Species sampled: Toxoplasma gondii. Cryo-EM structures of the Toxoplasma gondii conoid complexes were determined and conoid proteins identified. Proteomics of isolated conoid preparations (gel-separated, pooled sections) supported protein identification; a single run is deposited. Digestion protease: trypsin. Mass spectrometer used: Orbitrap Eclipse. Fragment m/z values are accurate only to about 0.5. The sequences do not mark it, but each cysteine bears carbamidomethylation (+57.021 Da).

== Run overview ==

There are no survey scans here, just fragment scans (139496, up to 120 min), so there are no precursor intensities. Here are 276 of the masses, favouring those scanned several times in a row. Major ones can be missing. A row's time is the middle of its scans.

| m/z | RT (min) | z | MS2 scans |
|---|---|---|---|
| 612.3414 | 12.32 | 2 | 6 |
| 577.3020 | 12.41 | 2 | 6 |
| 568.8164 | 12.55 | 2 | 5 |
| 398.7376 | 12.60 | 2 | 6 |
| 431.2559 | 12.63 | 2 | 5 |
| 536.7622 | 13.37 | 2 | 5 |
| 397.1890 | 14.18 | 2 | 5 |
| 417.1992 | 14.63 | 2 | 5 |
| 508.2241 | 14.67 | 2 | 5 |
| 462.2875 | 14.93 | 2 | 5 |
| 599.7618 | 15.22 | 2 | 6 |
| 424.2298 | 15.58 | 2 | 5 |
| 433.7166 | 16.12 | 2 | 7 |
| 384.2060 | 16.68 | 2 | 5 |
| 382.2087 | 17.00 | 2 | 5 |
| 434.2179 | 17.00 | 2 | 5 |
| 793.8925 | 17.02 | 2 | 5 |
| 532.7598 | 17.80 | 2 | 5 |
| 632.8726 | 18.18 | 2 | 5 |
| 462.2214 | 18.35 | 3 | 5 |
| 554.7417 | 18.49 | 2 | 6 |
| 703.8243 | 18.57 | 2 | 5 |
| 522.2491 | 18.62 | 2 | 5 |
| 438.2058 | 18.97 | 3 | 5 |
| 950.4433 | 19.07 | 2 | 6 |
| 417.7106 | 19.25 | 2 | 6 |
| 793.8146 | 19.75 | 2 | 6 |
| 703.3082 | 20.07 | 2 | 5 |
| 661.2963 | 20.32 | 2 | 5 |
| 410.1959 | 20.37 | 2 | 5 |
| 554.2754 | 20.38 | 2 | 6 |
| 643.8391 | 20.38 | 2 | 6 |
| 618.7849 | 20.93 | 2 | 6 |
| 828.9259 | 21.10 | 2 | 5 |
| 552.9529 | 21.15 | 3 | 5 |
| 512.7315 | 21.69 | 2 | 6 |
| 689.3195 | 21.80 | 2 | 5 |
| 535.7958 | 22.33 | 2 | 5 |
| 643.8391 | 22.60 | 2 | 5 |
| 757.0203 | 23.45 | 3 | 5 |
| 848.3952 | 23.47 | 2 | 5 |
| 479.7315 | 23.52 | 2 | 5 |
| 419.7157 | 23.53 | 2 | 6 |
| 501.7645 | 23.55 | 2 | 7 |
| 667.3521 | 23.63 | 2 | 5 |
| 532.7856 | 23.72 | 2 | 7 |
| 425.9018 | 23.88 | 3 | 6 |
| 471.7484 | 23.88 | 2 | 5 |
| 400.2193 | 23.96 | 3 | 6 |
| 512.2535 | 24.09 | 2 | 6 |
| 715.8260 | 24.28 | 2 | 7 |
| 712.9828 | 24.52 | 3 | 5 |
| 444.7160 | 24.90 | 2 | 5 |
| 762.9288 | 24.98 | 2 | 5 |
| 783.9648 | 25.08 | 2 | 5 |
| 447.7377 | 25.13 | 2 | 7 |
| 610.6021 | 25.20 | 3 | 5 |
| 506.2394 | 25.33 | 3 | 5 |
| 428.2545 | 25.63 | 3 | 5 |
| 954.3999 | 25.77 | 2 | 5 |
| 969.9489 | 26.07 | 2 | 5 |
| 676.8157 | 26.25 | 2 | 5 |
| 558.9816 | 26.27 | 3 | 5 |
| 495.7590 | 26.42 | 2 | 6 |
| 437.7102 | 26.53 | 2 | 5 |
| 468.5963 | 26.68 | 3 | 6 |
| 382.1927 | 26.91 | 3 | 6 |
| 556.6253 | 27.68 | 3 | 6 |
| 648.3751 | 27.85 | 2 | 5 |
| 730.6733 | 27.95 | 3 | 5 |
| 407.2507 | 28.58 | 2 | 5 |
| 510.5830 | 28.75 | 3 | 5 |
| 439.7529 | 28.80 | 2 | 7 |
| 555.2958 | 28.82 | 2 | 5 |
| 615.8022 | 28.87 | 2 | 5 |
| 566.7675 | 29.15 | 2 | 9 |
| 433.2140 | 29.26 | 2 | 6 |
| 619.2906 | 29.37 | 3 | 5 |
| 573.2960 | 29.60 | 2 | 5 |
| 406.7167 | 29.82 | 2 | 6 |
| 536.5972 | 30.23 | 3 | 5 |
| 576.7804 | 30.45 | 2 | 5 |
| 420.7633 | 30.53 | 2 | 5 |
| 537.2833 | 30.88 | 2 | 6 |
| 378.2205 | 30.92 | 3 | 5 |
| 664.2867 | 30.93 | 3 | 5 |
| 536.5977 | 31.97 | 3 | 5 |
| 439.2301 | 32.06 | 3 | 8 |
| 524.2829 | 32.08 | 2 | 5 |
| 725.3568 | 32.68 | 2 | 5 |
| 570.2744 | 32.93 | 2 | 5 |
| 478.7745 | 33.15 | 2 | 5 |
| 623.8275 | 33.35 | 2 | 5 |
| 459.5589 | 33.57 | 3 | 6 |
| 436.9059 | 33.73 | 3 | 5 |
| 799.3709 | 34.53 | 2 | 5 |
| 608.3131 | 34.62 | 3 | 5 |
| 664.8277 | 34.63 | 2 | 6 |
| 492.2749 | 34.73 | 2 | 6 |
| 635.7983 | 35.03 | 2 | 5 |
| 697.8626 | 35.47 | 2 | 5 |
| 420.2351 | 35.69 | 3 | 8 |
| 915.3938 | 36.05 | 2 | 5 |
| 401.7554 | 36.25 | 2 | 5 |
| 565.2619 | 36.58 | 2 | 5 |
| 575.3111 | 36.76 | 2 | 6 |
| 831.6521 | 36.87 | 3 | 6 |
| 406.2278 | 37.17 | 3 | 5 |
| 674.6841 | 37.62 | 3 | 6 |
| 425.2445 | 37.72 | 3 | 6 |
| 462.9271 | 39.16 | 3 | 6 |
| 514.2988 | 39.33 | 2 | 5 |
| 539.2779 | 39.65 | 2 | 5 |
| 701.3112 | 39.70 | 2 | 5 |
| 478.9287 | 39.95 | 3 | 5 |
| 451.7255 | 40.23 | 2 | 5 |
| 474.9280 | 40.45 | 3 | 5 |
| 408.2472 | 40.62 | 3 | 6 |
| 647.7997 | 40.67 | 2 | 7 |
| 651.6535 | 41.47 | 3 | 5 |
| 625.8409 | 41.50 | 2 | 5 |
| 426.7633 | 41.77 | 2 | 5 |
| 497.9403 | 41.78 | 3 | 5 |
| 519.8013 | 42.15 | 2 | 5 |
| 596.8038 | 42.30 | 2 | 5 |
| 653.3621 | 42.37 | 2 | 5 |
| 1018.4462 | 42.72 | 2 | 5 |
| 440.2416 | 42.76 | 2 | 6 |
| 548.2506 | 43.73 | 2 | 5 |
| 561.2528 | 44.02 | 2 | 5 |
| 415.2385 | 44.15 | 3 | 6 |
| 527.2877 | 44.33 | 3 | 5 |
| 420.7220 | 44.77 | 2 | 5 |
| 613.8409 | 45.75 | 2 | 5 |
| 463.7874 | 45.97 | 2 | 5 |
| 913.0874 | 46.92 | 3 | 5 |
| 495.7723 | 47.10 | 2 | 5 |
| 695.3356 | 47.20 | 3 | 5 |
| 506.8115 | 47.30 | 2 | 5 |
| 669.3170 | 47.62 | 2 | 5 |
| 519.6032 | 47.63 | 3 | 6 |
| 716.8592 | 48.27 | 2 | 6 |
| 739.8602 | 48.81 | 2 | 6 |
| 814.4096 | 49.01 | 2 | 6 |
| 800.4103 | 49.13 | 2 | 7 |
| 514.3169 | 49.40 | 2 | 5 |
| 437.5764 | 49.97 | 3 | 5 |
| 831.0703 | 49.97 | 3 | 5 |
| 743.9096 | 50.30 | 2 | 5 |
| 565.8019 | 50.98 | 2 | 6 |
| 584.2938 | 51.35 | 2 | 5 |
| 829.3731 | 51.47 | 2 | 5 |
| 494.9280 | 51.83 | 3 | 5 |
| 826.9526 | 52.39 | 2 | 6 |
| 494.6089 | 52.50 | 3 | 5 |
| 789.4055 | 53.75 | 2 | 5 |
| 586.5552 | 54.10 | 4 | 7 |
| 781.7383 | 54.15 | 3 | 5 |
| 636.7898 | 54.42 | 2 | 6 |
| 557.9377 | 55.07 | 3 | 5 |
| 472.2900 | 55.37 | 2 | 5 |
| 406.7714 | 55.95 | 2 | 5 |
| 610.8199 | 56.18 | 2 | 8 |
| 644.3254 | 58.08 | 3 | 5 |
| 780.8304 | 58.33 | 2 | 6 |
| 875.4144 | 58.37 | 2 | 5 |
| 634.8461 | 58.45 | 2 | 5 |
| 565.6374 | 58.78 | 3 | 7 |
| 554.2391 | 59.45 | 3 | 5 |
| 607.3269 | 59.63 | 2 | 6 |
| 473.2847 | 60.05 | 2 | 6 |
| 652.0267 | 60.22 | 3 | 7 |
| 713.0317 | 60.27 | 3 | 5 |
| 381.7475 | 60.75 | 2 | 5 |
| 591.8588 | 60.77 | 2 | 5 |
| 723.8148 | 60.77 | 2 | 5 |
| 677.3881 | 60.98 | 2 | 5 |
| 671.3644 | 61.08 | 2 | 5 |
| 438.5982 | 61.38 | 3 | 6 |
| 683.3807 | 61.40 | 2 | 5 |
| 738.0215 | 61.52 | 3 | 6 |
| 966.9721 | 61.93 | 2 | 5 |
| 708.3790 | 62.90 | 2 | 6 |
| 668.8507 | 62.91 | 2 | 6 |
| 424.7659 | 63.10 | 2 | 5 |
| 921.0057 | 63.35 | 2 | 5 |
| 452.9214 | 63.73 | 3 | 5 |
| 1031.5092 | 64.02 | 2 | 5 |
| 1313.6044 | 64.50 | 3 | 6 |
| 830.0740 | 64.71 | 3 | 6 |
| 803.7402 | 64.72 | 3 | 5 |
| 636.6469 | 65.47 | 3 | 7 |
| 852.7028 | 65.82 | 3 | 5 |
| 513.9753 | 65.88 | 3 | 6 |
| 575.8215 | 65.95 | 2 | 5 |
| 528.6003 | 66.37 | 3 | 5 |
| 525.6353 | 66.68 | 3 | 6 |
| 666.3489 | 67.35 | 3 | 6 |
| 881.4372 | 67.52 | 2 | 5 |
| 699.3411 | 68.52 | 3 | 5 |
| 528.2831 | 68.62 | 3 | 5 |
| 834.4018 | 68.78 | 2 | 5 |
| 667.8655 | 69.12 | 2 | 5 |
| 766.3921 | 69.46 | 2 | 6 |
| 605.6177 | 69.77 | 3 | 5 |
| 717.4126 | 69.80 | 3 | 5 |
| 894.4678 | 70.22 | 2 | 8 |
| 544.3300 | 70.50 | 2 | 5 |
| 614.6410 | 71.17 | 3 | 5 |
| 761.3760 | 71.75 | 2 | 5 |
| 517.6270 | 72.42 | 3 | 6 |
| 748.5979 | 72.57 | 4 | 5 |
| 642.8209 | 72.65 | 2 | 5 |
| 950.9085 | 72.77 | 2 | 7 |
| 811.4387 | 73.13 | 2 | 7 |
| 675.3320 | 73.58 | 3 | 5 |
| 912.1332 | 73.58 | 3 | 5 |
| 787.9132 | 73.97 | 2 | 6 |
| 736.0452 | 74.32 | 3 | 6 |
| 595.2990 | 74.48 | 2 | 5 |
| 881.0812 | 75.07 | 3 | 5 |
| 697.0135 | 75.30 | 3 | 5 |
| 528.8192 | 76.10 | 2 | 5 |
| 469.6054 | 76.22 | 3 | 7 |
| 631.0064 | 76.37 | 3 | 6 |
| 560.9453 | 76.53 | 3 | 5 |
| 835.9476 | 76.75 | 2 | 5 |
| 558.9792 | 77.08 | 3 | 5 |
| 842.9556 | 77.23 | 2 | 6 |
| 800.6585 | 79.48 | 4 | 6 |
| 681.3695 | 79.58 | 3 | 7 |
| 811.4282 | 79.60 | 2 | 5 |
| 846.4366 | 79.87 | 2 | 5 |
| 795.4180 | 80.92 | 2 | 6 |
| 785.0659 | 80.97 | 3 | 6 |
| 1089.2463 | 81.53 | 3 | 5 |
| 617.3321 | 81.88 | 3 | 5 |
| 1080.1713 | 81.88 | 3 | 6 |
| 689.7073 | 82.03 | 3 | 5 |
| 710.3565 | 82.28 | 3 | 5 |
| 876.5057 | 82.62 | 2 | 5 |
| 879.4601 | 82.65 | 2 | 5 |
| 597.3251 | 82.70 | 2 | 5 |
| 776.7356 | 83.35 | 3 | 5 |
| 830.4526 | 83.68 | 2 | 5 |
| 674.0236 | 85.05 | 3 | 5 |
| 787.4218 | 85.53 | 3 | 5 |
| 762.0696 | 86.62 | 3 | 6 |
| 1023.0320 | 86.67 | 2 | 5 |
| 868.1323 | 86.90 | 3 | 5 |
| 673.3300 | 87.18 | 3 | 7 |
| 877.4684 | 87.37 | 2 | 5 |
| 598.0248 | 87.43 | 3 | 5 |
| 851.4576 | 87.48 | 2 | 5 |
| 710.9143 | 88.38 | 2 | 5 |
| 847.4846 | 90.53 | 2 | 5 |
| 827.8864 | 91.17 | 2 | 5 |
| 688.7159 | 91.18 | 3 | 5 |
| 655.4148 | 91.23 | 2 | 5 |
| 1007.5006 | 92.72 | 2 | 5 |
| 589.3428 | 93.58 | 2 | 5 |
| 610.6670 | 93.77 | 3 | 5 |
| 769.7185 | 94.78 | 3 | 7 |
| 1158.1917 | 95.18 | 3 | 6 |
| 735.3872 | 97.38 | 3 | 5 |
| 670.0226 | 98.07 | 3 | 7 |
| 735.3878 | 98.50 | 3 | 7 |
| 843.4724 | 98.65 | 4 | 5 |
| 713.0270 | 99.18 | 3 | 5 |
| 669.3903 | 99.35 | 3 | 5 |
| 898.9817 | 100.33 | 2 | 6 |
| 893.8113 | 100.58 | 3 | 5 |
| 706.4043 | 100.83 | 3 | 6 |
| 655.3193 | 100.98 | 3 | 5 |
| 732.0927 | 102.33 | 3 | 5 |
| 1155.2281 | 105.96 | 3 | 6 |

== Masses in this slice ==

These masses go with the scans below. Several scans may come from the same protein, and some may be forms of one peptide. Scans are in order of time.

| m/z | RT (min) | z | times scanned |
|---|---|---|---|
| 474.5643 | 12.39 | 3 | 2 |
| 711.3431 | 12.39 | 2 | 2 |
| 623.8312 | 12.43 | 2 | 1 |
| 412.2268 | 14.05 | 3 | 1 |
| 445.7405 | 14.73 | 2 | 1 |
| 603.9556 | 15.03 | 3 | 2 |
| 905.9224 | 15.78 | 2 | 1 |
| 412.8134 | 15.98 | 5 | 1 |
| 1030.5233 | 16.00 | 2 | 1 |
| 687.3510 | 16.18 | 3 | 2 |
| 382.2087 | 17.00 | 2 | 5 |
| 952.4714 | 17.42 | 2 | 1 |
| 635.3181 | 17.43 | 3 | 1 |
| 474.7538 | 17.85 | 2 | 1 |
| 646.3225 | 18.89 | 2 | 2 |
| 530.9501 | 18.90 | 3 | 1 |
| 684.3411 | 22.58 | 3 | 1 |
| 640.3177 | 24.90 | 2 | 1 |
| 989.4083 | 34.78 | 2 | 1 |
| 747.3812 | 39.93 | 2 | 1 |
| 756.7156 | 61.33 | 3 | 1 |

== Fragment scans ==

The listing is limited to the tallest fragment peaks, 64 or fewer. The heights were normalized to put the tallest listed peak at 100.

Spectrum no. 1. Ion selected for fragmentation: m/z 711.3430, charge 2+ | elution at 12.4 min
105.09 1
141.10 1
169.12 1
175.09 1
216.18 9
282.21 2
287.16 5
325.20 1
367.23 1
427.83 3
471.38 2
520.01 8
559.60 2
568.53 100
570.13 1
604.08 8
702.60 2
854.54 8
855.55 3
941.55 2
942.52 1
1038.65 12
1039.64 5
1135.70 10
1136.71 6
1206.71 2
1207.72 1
Peak identities: 854.54: y8, 427.83: y8(2+), 941.55: y9, 1038.65: y10, 520.01: y10(2+), 1135.70: y11, 1206.71: y12, 604.08: y12(2+), 216.18: b2, 559.60: y11-H2O(2+), 367.23: b4-NH3, 568.53: y11(2+) or b6, 855.55: y8 M+1, 942.52: y9 M+1, 1039.64: y10 M+1, 1136.71: y11 M+1, 1207.72: y12 M+1
Best candidate: SQAPPSPSSHAAER
Match confidence: confident, 99%
Protein: Transmembrane protein (TGRH88_060170, A0A7J6JUG6)

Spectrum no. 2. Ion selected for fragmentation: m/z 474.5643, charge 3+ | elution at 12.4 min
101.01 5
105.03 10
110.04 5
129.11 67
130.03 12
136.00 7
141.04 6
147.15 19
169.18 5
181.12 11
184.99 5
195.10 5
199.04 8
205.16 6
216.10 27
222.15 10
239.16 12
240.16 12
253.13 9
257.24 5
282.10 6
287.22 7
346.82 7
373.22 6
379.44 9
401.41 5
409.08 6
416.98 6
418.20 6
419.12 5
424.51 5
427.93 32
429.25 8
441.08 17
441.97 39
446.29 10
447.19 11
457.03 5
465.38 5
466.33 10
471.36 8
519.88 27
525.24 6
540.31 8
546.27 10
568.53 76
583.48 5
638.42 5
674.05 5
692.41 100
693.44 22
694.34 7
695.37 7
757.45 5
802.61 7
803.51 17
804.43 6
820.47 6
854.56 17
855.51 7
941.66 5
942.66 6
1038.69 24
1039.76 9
The same neutral mass as scan 1, at another charge and at about the same time. Shared peaks include that scan's b2, y8, y8(2+), y9, y10 and y10(2+).
Peak identities: 446.29: y4, 583.48: y5, 757.45: y7, 854.56: y8, 427.93: y8(2+), 941.66: y9, 471.36: y9(2+), 1038.69: y10, 519.88: y10(2+), 216.10: b2, 429.25: y4-NH3, 540.31: a6, 379.44: y7(2+) or y11(3+), 568.53: y11(2+) or b6, 855.51: y8 M+1, 1039.76: y10 M+1
Best candidate: SQAPPSPSSHAAER
Match confidence: confident, 99%
Protein: Transmembrane protein (TGRH88_060170, A0A7J6JUG6)

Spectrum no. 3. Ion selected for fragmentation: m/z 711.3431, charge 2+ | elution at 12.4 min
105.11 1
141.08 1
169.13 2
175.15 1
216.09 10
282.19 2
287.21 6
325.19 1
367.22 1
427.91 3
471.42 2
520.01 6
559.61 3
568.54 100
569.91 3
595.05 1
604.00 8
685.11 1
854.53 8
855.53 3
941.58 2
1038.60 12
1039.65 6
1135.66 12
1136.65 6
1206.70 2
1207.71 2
Same precursor as scan 1 and at about the same time. The peaks in common include scan 1's y8, y8(2+), y9, y10, y10(2+), y11, y12 and y12(2+).
Peak identities: 175.15: y1, 854.53: y8, 427.91: y8(2+), 941.58: y9, 471.42: y9(2+), 1038.60: y10, 520.01: y10(2+), 1135.66: y11, 568.54: y11(2+), 1206.70: y12, 604.00: y12(2+), 216.09: b2, 559.61: y11-H2O(2+), 367.22: b4-NH3, 855.53: y8 M+1, 1039.65: y10 M+1, 1136.65: y11 M+1, 1207.71: y12 M+1
Best candidate: SQAPPSPSSHAAER
Match confidence: confident, 99%
Protein: Transmembrane protein (TGRH88_060170, A0A7J6JUG6)

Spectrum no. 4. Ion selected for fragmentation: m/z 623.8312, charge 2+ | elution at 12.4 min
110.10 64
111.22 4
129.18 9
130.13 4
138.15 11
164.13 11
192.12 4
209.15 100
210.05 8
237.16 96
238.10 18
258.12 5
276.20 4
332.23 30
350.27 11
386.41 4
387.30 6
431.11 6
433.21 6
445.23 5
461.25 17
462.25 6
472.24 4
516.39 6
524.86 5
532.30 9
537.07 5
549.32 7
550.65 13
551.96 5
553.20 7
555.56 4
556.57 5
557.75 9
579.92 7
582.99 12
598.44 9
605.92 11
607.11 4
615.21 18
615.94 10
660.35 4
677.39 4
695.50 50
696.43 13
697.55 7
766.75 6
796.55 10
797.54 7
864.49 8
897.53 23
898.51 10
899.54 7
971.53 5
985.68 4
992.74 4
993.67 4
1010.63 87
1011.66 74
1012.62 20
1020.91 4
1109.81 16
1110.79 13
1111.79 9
Peak identities: 276.20: y2, 461.25: y4, 598.44: y5, 695.50: y6, 796.55: y7, 897.53: y8, 1010.63: y9, 1109.81: y10, 555.56: y10(2+), 237.16: b2, 350.27: b3, 971.53: b9, 129.18: y1-H2O, 386.41: y3-H2O, 387.30: y3-NH3, 677.39: y6-H2O, 992.74: y9-H2O, 332.23: b3-H2O, 433.21: b4-H2O, 209.15: a2, 615.21: p-H2O(2+), 462.25: y4 M+1, 696.43: y6 M+1, 898.51: y8 M+1, 1110.79: y10 M+1
Best candidate: HVLTTPHGQEK
Match confidence: confident, 99%
Protein: Uncharacterized protein (TGME49_209700, S8FET7)

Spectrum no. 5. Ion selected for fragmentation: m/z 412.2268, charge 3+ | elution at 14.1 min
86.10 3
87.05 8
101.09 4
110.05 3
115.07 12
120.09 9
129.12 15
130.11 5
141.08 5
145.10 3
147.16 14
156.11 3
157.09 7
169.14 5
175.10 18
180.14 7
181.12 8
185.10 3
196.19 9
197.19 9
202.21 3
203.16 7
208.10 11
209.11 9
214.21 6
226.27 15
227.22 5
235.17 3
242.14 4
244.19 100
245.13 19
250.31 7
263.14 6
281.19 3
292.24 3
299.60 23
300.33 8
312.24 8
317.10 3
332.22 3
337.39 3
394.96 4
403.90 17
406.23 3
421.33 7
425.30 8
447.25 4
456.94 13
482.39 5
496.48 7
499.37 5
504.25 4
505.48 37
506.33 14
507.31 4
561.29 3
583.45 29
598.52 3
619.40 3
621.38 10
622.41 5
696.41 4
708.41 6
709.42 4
Peak identities: 175.10: y1, 499.37: y4, 598.52: y5, 421.33: y8(2+), 456.94: y9(2+), 505.48: y10(2+), 226.27: b2, 208.10: b2-H2O, 447.25: b5-H2O, 101.09: a1
Best candidate: QPPAAGDVPARR
Match confidence: confident, 99%
Protein: Microtubule associated protein SPM1 (TGRH88_067480, A0A7J6K285)

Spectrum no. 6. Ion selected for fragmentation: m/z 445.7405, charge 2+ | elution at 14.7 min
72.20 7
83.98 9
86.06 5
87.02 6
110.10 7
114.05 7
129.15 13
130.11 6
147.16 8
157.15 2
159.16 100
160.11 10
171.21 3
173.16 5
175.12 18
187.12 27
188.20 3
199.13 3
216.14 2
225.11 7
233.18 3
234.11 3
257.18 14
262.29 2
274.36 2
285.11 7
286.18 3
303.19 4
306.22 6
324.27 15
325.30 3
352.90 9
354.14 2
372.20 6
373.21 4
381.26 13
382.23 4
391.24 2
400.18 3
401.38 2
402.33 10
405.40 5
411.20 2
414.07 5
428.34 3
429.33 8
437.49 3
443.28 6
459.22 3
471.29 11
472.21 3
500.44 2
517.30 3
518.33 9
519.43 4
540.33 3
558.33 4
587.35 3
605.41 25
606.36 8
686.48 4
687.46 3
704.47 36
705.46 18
Peak identities: 147.16: y1, 234.11: y2, 381.26: y3, 518.33: y4, 605.41: y5, 704.47: y6, 352.90: y6(2+), 402.33: y7(2+), 187.12: b2, 129.15: y1-H2O, 216.14: y2-H2O, 587.35: y5-H2O, 686.48: y6-H2O, 159.16: a2, 72.20: Imm-V, 110.10: Imm-H, 382.23: y3 M+1, 519.43: y4 M+1, 606.36: y5 M+1, 705.46: y6 M+1
Best candidate: SVVSHFSK
Match confidence: confident, 99%
Protein: Uncharacterized protein (TGME49_209700, S8FET7)

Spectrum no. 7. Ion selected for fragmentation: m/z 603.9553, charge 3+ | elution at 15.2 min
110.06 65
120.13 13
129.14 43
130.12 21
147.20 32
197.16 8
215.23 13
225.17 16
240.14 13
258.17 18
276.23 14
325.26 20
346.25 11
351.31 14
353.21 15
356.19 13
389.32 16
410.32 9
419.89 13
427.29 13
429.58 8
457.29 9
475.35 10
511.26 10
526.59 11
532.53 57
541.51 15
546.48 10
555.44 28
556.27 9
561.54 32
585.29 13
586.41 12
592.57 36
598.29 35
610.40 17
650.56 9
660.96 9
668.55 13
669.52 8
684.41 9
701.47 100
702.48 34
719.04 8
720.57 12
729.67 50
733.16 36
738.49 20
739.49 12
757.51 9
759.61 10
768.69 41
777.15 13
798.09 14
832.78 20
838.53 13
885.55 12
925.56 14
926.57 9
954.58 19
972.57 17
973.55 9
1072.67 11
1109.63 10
Peak identities: 147.20: y1, 346.25: y3, 475.35: y4, 701.47: y6, 351.31: y6(2+), 838.53: y7, 419.89: y7(2+), 925.56: y8, 1072.67: y9, 650.56: y11(2+), 729.67: y13(2+), 798.09: y14(2+), 532.53: y14(3+), 561.54: y15(3+), 585.29: y16(3+), 129.14: b2, 353.21: b4, 410.32: b5, 511.26: b6, 610.40: b7, 738.49: b8, 885.55: b9, 972.57: b10, 1109.63: b11, 668.55: b13(2+), 733.16: b14(2+), 768.69: b15(2+), 457.29: y4-H2O, 684.41: y6-NH3, 954.58: b10-H2O, 546.48: b11-H2O(2+), 759.61: b15-H2O(2+), 325.26: a4, 555.44: b11(2+) or b16(3+), 598.29: p-H2O(3+), 110.06: Imm-H, 120.13: Imm-F, 702.48: y6 M+1, 739.49: b8 M+1, 926.57: y8 M+1, 973.55: b10 M+1
Best candidate: GASHGTVQFSHPEEAQK
Match confidence: confident, 99%
Protein: Microtubule associated protein SPM1 (TGRH88_067480, A0A7J6K285)

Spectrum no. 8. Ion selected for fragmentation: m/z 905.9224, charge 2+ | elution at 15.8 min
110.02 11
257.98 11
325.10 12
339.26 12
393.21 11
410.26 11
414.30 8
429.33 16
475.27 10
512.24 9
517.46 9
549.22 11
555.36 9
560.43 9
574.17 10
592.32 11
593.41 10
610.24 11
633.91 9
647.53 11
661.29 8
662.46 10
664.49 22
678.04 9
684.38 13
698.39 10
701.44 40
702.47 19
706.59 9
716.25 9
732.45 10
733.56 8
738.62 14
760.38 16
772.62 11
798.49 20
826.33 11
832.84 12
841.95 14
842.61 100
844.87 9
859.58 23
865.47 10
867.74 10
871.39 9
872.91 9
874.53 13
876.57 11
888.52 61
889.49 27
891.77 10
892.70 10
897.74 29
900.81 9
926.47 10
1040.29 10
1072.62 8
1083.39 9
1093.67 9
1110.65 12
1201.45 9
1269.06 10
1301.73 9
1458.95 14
Compared with scan 7, this peptide measures about 0.99 Da heavier. Recurring here: that scan's b5, b7, y4, y6, y9 and y14(2+).
Peak identities: 475.27: y4, 701.44: y6, 1072.62: y9, 1201.45: y10, 1458.95: y13, 798.49: y14(2+), 841.95: y15(2+), 410.26: b5, 610.24: b7, 1110.65: b11, 684.38: y6-NH3, 592.32: b7-H2O, 1093.67: b11-NH3, 110.02: Imm-H, 702.47: y6 M+1
Best candidate: GASHGTVQ[Deamidated]FSHPEEAQK
Match confidence: leaning, 70%
Protein: Microtubule associated protein SPM1 (TGRH88_067480, A0A7J6K285), if the peptide is right

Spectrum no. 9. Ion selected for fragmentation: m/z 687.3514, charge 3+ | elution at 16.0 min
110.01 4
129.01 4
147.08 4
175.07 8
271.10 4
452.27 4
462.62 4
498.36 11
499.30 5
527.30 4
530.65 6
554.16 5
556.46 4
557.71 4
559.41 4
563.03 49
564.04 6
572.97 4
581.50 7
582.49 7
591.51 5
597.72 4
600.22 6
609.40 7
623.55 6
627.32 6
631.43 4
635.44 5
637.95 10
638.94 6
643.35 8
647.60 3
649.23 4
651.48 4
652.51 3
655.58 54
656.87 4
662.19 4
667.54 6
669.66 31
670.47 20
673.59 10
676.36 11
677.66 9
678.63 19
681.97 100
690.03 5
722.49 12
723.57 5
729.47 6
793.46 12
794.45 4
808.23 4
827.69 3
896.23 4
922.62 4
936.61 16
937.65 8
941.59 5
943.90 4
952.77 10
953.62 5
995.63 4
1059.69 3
Peak identities: 175.07: y1, 631.43: y6, 995.63: y9, 498.36: y9(2+), 563.03: y10(2+), 669.66: y12(2+), 827.69: y15(2+), 896.23: y16(2+), 952.77: y17(2+), 722.49: b6, 936.61: b8, 793.46: a7, 110.01: Imm-H, 723.57: b6 M+1, 937.65: b8 M+1
Best candidate: RLHLSDVDEAHRGQSPSR
Match confidence: confident, 99%
Protein: Microtubule associated protein SPM1 (TGRH88_067480, A0A7J6K285)

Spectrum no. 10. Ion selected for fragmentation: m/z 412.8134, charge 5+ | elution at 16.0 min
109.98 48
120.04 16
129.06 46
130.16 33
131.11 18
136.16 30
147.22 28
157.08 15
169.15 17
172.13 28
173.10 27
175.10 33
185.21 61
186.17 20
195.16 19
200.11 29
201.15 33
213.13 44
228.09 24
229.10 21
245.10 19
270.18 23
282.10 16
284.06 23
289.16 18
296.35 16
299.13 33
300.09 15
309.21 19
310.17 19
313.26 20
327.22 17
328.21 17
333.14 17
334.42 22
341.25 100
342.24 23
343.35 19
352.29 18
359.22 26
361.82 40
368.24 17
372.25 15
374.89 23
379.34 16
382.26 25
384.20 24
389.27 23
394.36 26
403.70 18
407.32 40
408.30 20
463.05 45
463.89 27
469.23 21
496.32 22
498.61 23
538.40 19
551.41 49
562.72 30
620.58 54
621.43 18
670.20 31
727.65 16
Same neutral mass as scan 9, at another charge and at about the same time. The peaks in common include scan 9's y1, y9(2+) and y10(2+).
Peak identities: 175.10: y1, 359.22: y3, 463.05: y8(2+), 498.61: y9(2+), 562.72: y10(2+), 620.58: y11(2+), 670.20: y12(2+), 727.65: y13(2+), 270.18: b2, 407.32: b3, 361.82: b6(2+), 157.08: y1-H2O, 389.27: b3-H2O, 129.06: a1, 379.34: a3, 109.98: Imm-H
Best candidate: RLHLSDVDEAHRGQSPSR
Match confidence: confident, 99%
Protein: Microtubule associated protein SPM1 (TGRH88_067480, A0A7J6K285)

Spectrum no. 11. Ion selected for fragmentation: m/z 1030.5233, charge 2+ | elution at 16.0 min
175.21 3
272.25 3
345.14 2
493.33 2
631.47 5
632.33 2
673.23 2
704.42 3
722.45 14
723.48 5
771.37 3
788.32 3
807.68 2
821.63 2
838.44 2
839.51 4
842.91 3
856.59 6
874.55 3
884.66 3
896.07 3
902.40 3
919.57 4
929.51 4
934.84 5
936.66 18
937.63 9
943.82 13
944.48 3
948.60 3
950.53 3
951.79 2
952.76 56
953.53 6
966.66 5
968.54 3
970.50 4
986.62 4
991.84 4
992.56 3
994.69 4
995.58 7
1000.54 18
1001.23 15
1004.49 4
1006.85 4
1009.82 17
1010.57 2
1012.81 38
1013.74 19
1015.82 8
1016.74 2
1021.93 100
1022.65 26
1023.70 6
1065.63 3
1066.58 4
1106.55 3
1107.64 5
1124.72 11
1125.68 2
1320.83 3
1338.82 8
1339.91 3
Same neutral mass as scan 9, in a different charge state and at about the same time. The peaks in common include scan 9's b6, b8, y1, y6, y9, y16(2+) and y17(2+).
Peak identities: 175.21: y1, 631.47: y6, 995.58: y9, 1124.72: y10, 1338.82: y12, 896.07: y16(2+), 952.76: y17(2+), 722.45: b6, 821.63: b7, 936.66: b8, 1065.63: b9, 1107.64: y10-NH3, 1320.83: y12-H2O, 919.57: b8-NH3, 943.82: b17(2+) or y17-H2O(2+), 1021.93: p-H2O(2+), 632.33: y6 M+1, 723.48: b6 M+1, 937.63: b8 M+1, 1125.68: y10 M+1, 1339.91: y12 M+1
Best candidate: RLHLSDVDEAHRGQSPSR
Match confidence: confident, 99%
Protein: Microtubule associated protein SPM1 (TGRH88_067480, A0A7J6K285)

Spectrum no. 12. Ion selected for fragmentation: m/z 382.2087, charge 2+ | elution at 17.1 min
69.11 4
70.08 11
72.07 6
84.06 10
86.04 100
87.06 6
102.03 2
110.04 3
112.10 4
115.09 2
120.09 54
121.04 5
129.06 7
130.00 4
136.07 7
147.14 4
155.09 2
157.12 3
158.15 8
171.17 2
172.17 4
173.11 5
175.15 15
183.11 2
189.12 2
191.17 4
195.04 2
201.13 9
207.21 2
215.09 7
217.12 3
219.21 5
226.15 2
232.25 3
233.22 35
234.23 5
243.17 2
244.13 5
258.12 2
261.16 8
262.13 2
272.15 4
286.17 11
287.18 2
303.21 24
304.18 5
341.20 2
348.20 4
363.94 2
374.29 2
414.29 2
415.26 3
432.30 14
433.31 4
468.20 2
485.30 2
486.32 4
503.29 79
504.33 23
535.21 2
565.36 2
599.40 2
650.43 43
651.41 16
Peak identities: 175.15: y1, 232.25: y2, 303.21: y3, 432.30: y4, 503.29: y5, 650.43: y6, 261.16: b2, 157.12: y1-H2O, 158.15: y1-NH3, 286.17: y3-NH3, 414.29: y4-H2O, 415.26: y4-NH3, 486.32: y5-NH3, 243.17: b2-H2O, 233.22: a2, 120.09: Imm-F, 504.33: y5 M+1, 651.41: y6 M+1
Best candidate: IFAEAGR
Match confidence: fairly confident, 95%
Protein: Uncharacterized protein (TGME49_209700, S8FET7)

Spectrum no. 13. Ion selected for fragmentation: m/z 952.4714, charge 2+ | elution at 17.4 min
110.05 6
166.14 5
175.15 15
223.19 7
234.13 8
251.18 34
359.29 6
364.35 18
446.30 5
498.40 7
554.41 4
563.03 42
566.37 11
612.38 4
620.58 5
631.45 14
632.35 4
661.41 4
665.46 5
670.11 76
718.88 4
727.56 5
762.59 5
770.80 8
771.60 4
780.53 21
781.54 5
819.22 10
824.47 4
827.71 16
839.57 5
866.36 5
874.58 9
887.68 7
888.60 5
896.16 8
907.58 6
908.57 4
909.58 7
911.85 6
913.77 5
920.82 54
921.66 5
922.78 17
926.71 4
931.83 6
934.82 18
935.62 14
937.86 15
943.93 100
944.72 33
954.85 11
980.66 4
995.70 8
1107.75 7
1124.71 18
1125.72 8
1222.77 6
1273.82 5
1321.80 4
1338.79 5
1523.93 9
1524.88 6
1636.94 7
Compared with scan 10, the neutral mass is about 156.10 Da lighter. The peaks in common include scan 10's y1, y3, y9(2+), y10(2+), y11(2+), y12(2+) and y13(2+). Shifted by that mass: scan 10's b3 to 251.18 (b2 here).
Peak identities: 175.15: y1, 359.29: y3, 446.30: y4, 631.45: y6, 995.70: y9, 498.40: y9(2+), 1124.71: y10, 563.03: y10(2+), 620.58: y11(2+), 1338.79: y12, 670.11: y12(2+), 727.56: y13(2+), 827.71: y15(2+), 896.16: y16(2+), 251.18: b2, 364.35: b3, 566.37: b5, 665.46: b6, 780.53: b7, 909.58: b8, 980.66: b9, 1273.82: b11, 907.58: y8-NH3, 1107.75: y10-NH3, 1222.77: y11-NH3, 1321.80: y12-NH3, 1636.94: y15-NH3, 223.19: a2, 943.93: p-H2O(2+), 110.05: Imm-H, 632.35: y6 M+1, 781.54: b7 M+1, 1125.72: y10 M+1
Best candidate: LHLSDVDEAHRGQSPSR
Match confidence: confident, 99%
Protein: Microtubule associated protein SPM1 (TGRH88_067480, A0A7J6K285)

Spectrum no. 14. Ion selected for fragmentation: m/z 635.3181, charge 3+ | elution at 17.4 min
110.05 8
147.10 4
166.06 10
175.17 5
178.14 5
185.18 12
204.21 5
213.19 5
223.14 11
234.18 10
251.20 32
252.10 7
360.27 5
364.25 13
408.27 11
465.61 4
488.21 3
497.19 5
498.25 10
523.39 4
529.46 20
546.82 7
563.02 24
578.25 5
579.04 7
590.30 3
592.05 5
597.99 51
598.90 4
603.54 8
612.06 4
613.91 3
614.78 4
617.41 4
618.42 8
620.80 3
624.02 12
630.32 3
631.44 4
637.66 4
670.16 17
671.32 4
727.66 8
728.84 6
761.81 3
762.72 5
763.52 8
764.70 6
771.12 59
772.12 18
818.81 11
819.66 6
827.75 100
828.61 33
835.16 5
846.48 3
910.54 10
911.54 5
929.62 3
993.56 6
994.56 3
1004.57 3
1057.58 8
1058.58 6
Same neutral mass as scan 13, in a different charge state and at about the same time. The peaks in common include scan 13's b2, b3, y1, y6, y9(2+), y10(2+), y12(2+) and y15(2+).
Peak identities: 175.17: y1, 631.44: y6, 498.25: y9(2+), 563.02: y10(2+), 670.16: y12(2+), 771.12: y14(2+), 827.75: y15(2+), 597.99: y16(3+), 251.20: b2, 364.25: b3, 223.14: a2, 818.81: y15-H2O(2+) or y15-NH3(2+), 110.05: Imm-H
Best candidate: LHLSDVDEAHRGQSPSR
Match confidence: confident, 99%
Protein: Microtubule associated protein SPM1 (TGRH88_067480, A0A7J6K285)

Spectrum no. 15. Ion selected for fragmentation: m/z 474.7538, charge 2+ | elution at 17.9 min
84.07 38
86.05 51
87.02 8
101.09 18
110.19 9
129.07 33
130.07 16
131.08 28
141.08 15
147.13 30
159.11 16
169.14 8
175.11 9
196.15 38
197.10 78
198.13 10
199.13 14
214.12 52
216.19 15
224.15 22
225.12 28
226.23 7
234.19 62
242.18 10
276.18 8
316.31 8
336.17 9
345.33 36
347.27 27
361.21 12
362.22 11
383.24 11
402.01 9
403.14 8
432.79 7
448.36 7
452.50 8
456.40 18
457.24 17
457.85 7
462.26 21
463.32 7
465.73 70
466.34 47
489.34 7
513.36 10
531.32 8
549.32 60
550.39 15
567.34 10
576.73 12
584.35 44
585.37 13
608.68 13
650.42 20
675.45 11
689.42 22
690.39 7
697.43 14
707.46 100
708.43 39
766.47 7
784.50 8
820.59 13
Peak identities: 147.13: y1, 234.19: y2, 347.27: y3, 462.26: y4, 549.32: y5, 650.42: y6, 707.46: y7, 820.59: y8, 242.18: b2, 129.07: y1-H2O, 216.19: y2-H2O, 531.32: y5-H2O, 689.42: y7-H2O, 224.15: b2-H2O, 225.12: b2-NH3, 383.24: b4-NH3, 584.35: b6-H2O, 697.43: b7-H2O, 784.50: b8-H2O, 101.09: a1, 214.12: a2, 465.73: p-H2O(2+), 86.05: Imm-L/I, 463.32: y4 M+1, 550.39: y5 M+1, 585.37: b6-H2O M+1, 708.43: y7 M+1
Best candidate: QLGTSDLSK
Match confidence: confident, 99%
Protein: Uncharacterized protein (TGME49_209700, S8FET7)

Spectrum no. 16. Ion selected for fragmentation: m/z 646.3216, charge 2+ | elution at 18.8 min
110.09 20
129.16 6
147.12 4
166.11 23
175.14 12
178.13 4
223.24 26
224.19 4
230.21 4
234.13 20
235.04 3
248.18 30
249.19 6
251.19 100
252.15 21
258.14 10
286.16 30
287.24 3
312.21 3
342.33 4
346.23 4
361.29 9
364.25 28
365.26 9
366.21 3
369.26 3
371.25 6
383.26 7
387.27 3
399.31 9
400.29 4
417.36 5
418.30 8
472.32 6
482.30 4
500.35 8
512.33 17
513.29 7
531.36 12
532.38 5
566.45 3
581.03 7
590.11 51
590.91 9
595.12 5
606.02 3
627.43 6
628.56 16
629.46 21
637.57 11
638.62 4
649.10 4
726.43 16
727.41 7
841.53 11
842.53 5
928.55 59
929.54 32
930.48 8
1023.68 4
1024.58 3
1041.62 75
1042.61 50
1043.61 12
Relative to scan 13, this peptide measures about 612.30 Da lighter. Shared peaks include that scan's b2, b3, b5 and y1. Shifted by that mass, divided by the ion's charge: scan 13's y9 to 383.26 (y3 here), y10 to 512.33 (y4 here), y12 to 726.43 (y6 here), y16(2+) to 590.11 (y10(2+) here).
Peak identities: 175.14: y1, 312.21: y2, 383.26: y3, 512.33: y4, 627.43: y5, 726.43: y6, 841.53: y7, 928.55: y8, 1041.62: y9, 590.11: y10(2+), 251.19: b2, 364.25: b3, 566.45: b5, 1023.68: y9-H2O, 346.23: b3-H2O, 223.24: a2, 637.57: p-H2O(2+), 110.09: Imm-H, 513.29: y4 M+1, 727.41: y6 M+1, 842.53: y7 M+1, 929.54: y8 M+1, 1042.61: y9 M+1
Best candidate: LHLSDVDEAHR
Match confidence: confident, 99%
Protein: Microtubule associated protein SPM1 (TGRH88_067480, A0A7J6K285)

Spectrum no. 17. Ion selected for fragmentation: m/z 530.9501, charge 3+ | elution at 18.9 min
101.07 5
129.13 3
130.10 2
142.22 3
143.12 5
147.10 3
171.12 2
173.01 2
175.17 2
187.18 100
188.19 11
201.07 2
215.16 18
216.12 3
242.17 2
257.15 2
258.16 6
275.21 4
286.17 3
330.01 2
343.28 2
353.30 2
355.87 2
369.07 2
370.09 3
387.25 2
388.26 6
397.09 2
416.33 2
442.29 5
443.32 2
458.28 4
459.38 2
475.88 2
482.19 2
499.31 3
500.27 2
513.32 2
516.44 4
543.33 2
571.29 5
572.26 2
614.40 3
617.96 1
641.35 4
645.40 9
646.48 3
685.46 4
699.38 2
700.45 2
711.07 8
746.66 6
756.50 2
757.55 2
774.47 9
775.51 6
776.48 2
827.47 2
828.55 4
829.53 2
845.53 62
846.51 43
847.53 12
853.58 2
Peak identities: 442.29: y4, 614.40: y6, 685.46: y7, 756.50: y8, 711.07: y14(2+), 746.66: y15(2+), 171.12: b2, 641.35: b6, 143.12: a2, 443.32: y4 M+1
Best candidate: VAADRQPPAAGDVPAR
Match confidence: fairly confident, 90%
Protein: Microtubule associated protein SPM1 (TGRH88_067480, A0A7J6K285)

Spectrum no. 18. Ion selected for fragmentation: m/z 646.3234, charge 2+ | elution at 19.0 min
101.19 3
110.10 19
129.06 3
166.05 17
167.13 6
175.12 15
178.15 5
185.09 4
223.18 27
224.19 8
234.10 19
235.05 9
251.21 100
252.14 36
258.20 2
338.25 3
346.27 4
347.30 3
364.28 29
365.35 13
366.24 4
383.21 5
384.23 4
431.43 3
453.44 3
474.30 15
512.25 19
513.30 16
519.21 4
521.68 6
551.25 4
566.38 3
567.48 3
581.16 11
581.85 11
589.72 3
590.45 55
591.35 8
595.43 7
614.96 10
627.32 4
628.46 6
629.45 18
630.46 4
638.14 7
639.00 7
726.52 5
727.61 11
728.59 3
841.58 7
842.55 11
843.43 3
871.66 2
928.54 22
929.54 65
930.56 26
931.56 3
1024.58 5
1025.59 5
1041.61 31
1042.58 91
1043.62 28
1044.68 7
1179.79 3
The same precursor as scan 16 and at about the same time. The peaks in common include that scan's y1, y3, y4, y5, y6, y7, y8 and y9.
Peak identities: 175.12: y1, 383.21: y3, 512.25: y4, 627.32: y5, 726.52: y6, 841.58: y7, 928.54: y8, 1041.61: y9, 251.21: b2, 364.28: b3, 566.38: b5, 1024.58: y9-NH3, 346.27: b3-H2O, 223.18: a2, 110.10: Imm-H
Best candidate: LHLSDVDEAHR
Match confidence: confident, 99%
Protein: Microtubule associated protein SPM1 (TGRH88_067480, A0A7J6K285)

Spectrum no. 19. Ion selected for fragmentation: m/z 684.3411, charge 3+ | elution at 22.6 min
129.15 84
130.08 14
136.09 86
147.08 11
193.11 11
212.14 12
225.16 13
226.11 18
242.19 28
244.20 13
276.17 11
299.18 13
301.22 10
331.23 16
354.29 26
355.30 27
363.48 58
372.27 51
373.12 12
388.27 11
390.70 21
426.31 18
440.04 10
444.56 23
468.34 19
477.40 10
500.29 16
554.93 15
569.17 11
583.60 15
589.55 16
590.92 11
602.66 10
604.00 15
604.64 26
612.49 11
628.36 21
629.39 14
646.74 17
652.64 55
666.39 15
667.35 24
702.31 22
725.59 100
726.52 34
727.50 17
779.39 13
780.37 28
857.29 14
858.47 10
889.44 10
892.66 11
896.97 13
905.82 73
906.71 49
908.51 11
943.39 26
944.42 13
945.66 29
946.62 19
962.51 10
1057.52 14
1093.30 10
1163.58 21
Peak identities: 147.08: y1, 372.27: y3, 500.29: y4, 628.36: y5, 725.59: y6, 363.48: y6(2+), 945.66: y8, 554.93: y9(2+), 612.49: y10(2+), 857.29: y15(2+), 905.82: y16(2+), 242.19: b2, 426.31: b4, 943.39: b9, 1163.58: b11, 129.15: y1-H2O, 354.29: y3-H2O, 355.30: y3-NH3, 225.16: b2-NH3, 666.39: b6-H2O, 667.35: b6-NH3, 136.09: Imm-Y, 373.12: y3 M+1, 726.52: y6 M+1, 944.42: b9 M+1, 946.62: y8 M+1
Best candidate: KLPSEEGSDYGYPQKPQK
Match confidence: confident, 99%
Protein: Microtubule associated protein SPM1 (TGRH88_067480, A0A7J6K285)

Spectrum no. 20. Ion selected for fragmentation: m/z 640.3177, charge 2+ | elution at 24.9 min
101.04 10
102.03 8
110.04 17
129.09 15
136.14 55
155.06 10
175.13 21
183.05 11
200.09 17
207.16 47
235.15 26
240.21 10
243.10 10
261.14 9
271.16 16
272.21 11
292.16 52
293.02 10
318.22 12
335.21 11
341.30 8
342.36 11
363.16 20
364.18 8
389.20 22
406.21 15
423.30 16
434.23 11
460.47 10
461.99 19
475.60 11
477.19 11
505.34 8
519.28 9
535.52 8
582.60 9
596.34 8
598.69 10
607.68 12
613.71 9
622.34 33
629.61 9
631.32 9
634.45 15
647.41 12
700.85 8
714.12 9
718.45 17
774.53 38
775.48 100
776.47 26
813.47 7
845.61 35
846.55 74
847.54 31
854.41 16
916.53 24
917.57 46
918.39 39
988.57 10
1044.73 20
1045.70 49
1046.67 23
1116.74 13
Peak identities: 175.13: y1, 647.41: y5, 718.45: y6, 775.48: y7, 846.55: y8, 917.57: y9, 988.57: y10, 1045.70: y11, 1116.74: y12, 235.15: b2, 292.16: b3, 363.16: b4, 434.23: b5, 505.34: b6, 207.16: a2, 335.21: a4, 406.21: a5, 631.32: p-H2O(2+), 776.47: y7 M+1, 847.54: y8 M+1, 1046.67: y11 M+1
Best candidate: YAGAAAGAETIQ[Deamidated]R
Match confidence: fairly confident, 95%
Protein: Microtubule associated protein SPM1 (TGRH88_067480, A0A7J6K285)

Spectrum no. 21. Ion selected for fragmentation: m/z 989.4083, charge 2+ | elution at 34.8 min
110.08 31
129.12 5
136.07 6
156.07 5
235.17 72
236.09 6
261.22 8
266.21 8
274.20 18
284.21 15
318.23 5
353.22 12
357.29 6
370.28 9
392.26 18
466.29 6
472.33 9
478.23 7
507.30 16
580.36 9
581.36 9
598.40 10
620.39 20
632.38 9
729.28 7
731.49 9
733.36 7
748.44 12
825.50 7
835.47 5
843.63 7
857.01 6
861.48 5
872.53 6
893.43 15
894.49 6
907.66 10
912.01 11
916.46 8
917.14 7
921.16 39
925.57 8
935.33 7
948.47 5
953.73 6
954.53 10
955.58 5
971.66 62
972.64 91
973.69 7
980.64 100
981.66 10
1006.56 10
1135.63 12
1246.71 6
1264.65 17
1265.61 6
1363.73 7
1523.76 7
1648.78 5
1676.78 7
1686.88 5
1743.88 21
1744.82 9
Peak identities: 284.21: y2, 472.33: y4, 632.38: y5, 733.36: y6, 893.43: y7, 1006.56: y8, 1135.63: y9, 1264.65: y10, 1363.73: y11, 1523.76: y12, 1686.88: y13, 1743.88: y14, 872.53: y14(2+), 921.16: y15(2+), 235.17: b2, 843.63: b7, 972.64: b8, 916.46: b15(2+), 129.12: y1-H2O, 266.21: y2-H2O, 1246.71: y10-H2O, 912.01: y15-H2O(2+), 274.20: b3-H2O, 825.50: b7-H2O, 954.53: b8-H2O, 1676.78: b14-H2O, 907.66: b15-H2O(2+), 980.64: p-H2O(2+), 136.07: Imm-Y, 894.49: y7 M+1, 955.58: b8-H2O M+1, 973.69: b8 M+1, 1265.61: y10 M+1, 1744.82: y14 M+1
Best candidate: HPGYCVEELCTCGMHK
Match confidence: confident, 99%
Protein: Microtubule associated protein SPM1 (TGRH88_067480, A0A7J6K285)

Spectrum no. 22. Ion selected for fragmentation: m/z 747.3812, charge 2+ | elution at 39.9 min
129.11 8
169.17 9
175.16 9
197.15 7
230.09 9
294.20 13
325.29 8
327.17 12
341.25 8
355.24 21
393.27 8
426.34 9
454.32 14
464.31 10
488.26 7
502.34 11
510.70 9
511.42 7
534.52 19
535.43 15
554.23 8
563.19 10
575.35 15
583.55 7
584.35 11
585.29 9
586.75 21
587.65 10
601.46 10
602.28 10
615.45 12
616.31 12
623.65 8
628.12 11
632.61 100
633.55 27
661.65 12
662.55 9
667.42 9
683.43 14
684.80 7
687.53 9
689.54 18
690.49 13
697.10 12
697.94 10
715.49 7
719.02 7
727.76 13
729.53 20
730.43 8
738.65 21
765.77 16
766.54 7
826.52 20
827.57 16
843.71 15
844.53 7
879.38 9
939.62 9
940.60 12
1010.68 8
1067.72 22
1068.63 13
Peak identities: nothing assigned
Best candidate: no reliable match

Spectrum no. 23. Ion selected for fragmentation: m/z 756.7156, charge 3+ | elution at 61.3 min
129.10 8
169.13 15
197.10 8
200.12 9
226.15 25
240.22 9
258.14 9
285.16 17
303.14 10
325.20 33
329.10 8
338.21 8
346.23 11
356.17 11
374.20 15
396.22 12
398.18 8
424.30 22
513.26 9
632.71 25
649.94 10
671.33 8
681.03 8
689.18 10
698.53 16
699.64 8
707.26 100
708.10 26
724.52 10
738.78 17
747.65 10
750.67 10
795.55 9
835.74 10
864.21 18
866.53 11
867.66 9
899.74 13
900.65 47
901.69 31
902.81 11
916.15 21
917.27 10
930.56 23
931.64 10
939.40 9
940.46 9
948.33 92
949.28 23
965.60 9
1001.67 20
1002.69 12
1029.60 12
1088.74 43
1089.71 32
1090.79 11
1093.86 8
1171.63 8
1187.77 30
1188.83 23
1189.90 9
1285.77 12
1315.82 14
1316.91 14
Peak identities: 689.18: y5, 930.56: y7, 1029.60: y8, 1171.63: y10, 1285.77: y11, 835.74: y15(2+), 864.21: y16(2+), 899.74: y17(2+), 948.33: y18(2+), 303.14: b4, 374.20: b5, 329.10: b9(2+), 129.10: y1-H2O, 671.33: y5-H2O, 285.16: b4-H2O, 356.17: b5-H2O, 931.64: y7 M+1
Best candidate: ASSGAPAGGLTLNAAVLQEEM[Oxidation]HK
Match confidence: confident, 99%
Protein: Uncharacterized protein (TGME49_209700, S8FET7)

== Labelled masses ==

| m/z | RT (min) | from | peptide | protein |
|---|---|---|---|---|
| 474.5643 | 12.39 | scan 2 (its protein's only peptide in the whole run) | SQAPPSPSSHAAER | Transmembrane protein (A0A7J6JUG6) (rests on one peptide) |
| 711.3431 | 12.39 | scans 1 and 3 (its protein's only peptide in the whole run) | SQAPPSPSSHAAER | Transmembrane protein (A0A7J6JUG6) (rests on one peptide) |
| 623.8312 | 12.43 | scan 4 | HVLTTPHGQEK | Uncharacterized protein (S8FET7) |
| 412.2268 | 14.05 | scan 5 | QPPAAGDVPARR | Microtubule associated protein SPM1 (A0A7J6K285) |
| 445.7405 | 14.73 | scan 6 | SVVSHFSK | Uncharacterized protein (S8FET7) |
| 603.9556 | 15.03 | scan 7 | GASHGTVQFSHPEEAQK | Microtubule associated protein SPM1 (A0A7J6K285) |
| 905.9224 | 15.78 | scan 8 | GASHGTVQ[Deamidated]FSHPEEAQK (uncertain) | Microtubule associated protein SPM1 (A0A7J6K285), if the peptide is right |
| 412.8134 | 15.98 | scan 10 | RLHLSDVDEAHRGQSPSR | Microtubule associated protein SPM1 (A0A7J6K285) |
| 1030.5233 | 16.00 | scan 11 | RLHLSDVDEAHRGQSPSR | Microtubule associated protein SPM1 (A0A7J6K285) |
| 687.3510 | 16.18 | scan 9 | RLHLSDVDEAHRGQSPSR | Microtubule associated protein SPM1 (A0A7J6K285) |
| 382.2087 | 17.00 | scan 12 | IFAEAGR | Uncharacterized protein (S8FET7) |
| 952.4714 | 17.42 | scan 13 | LHLSDVDEAHRGQSPSR | Microtubule associated protein SPM1 (A0A7J6K285) |
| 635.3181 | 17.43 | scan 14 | LHLSDVDEAHRGQSPSR | Microtubule associated protein SPM1 (A0A7J6K285) |
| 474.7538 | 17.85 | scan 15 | QLGTSDLSK | Uncharacterized protein (S8FET7) |
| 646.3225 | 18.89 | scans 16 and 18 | LHLSDVDEAHR | Microtubule associated protein SPM1 (A0A7J6K285) |
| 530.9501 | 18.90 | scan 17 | VAADRQPPAAGDVPAR | Microtubule associated protein SPM1 (A0A7J6K285) |
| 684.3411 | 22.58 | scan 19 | KLPSEEGSDYGYPQKPQK | Microtubule associated protein SPM1 (A0A7J6K285) |
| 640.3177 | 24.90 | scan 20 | YAGAAAGAETIQ[Deamidated]R | Microtubule associated protein SPM1 (A0A7J6K285) |
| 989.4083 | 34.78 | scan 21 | HPGYCVEELCTCGMHK | Microtubule associated protein SPM1 (A0A7J6K285) |
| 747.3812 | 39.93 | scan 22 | no label | - |
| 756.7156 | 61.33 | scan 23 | ASSGAPAGGLTLNAAVLQEEM[Oxidation]HK | Uncharacterized protein (S8FET7) |

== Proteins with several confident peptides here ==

- Scans 4, 6, 12, 15 and 23: 5 peptides of Uncharacterized protein (TGME49_209700, S8FET7). These scans cover residues 113-135, 179-189 and 196-219 of its 229 residues.
- Scans 5, 7, 9, 10, 11, 13, 14, 16, 17, 18, 19, 20 and 21: 9 peptides of Microtubule associated protein SPM1 (TGRH88_067480, A0A7J6K285). These scans cover residues 11-28, 52-81 and 86-135 of its 351 residues. Scan 8 may belong here too.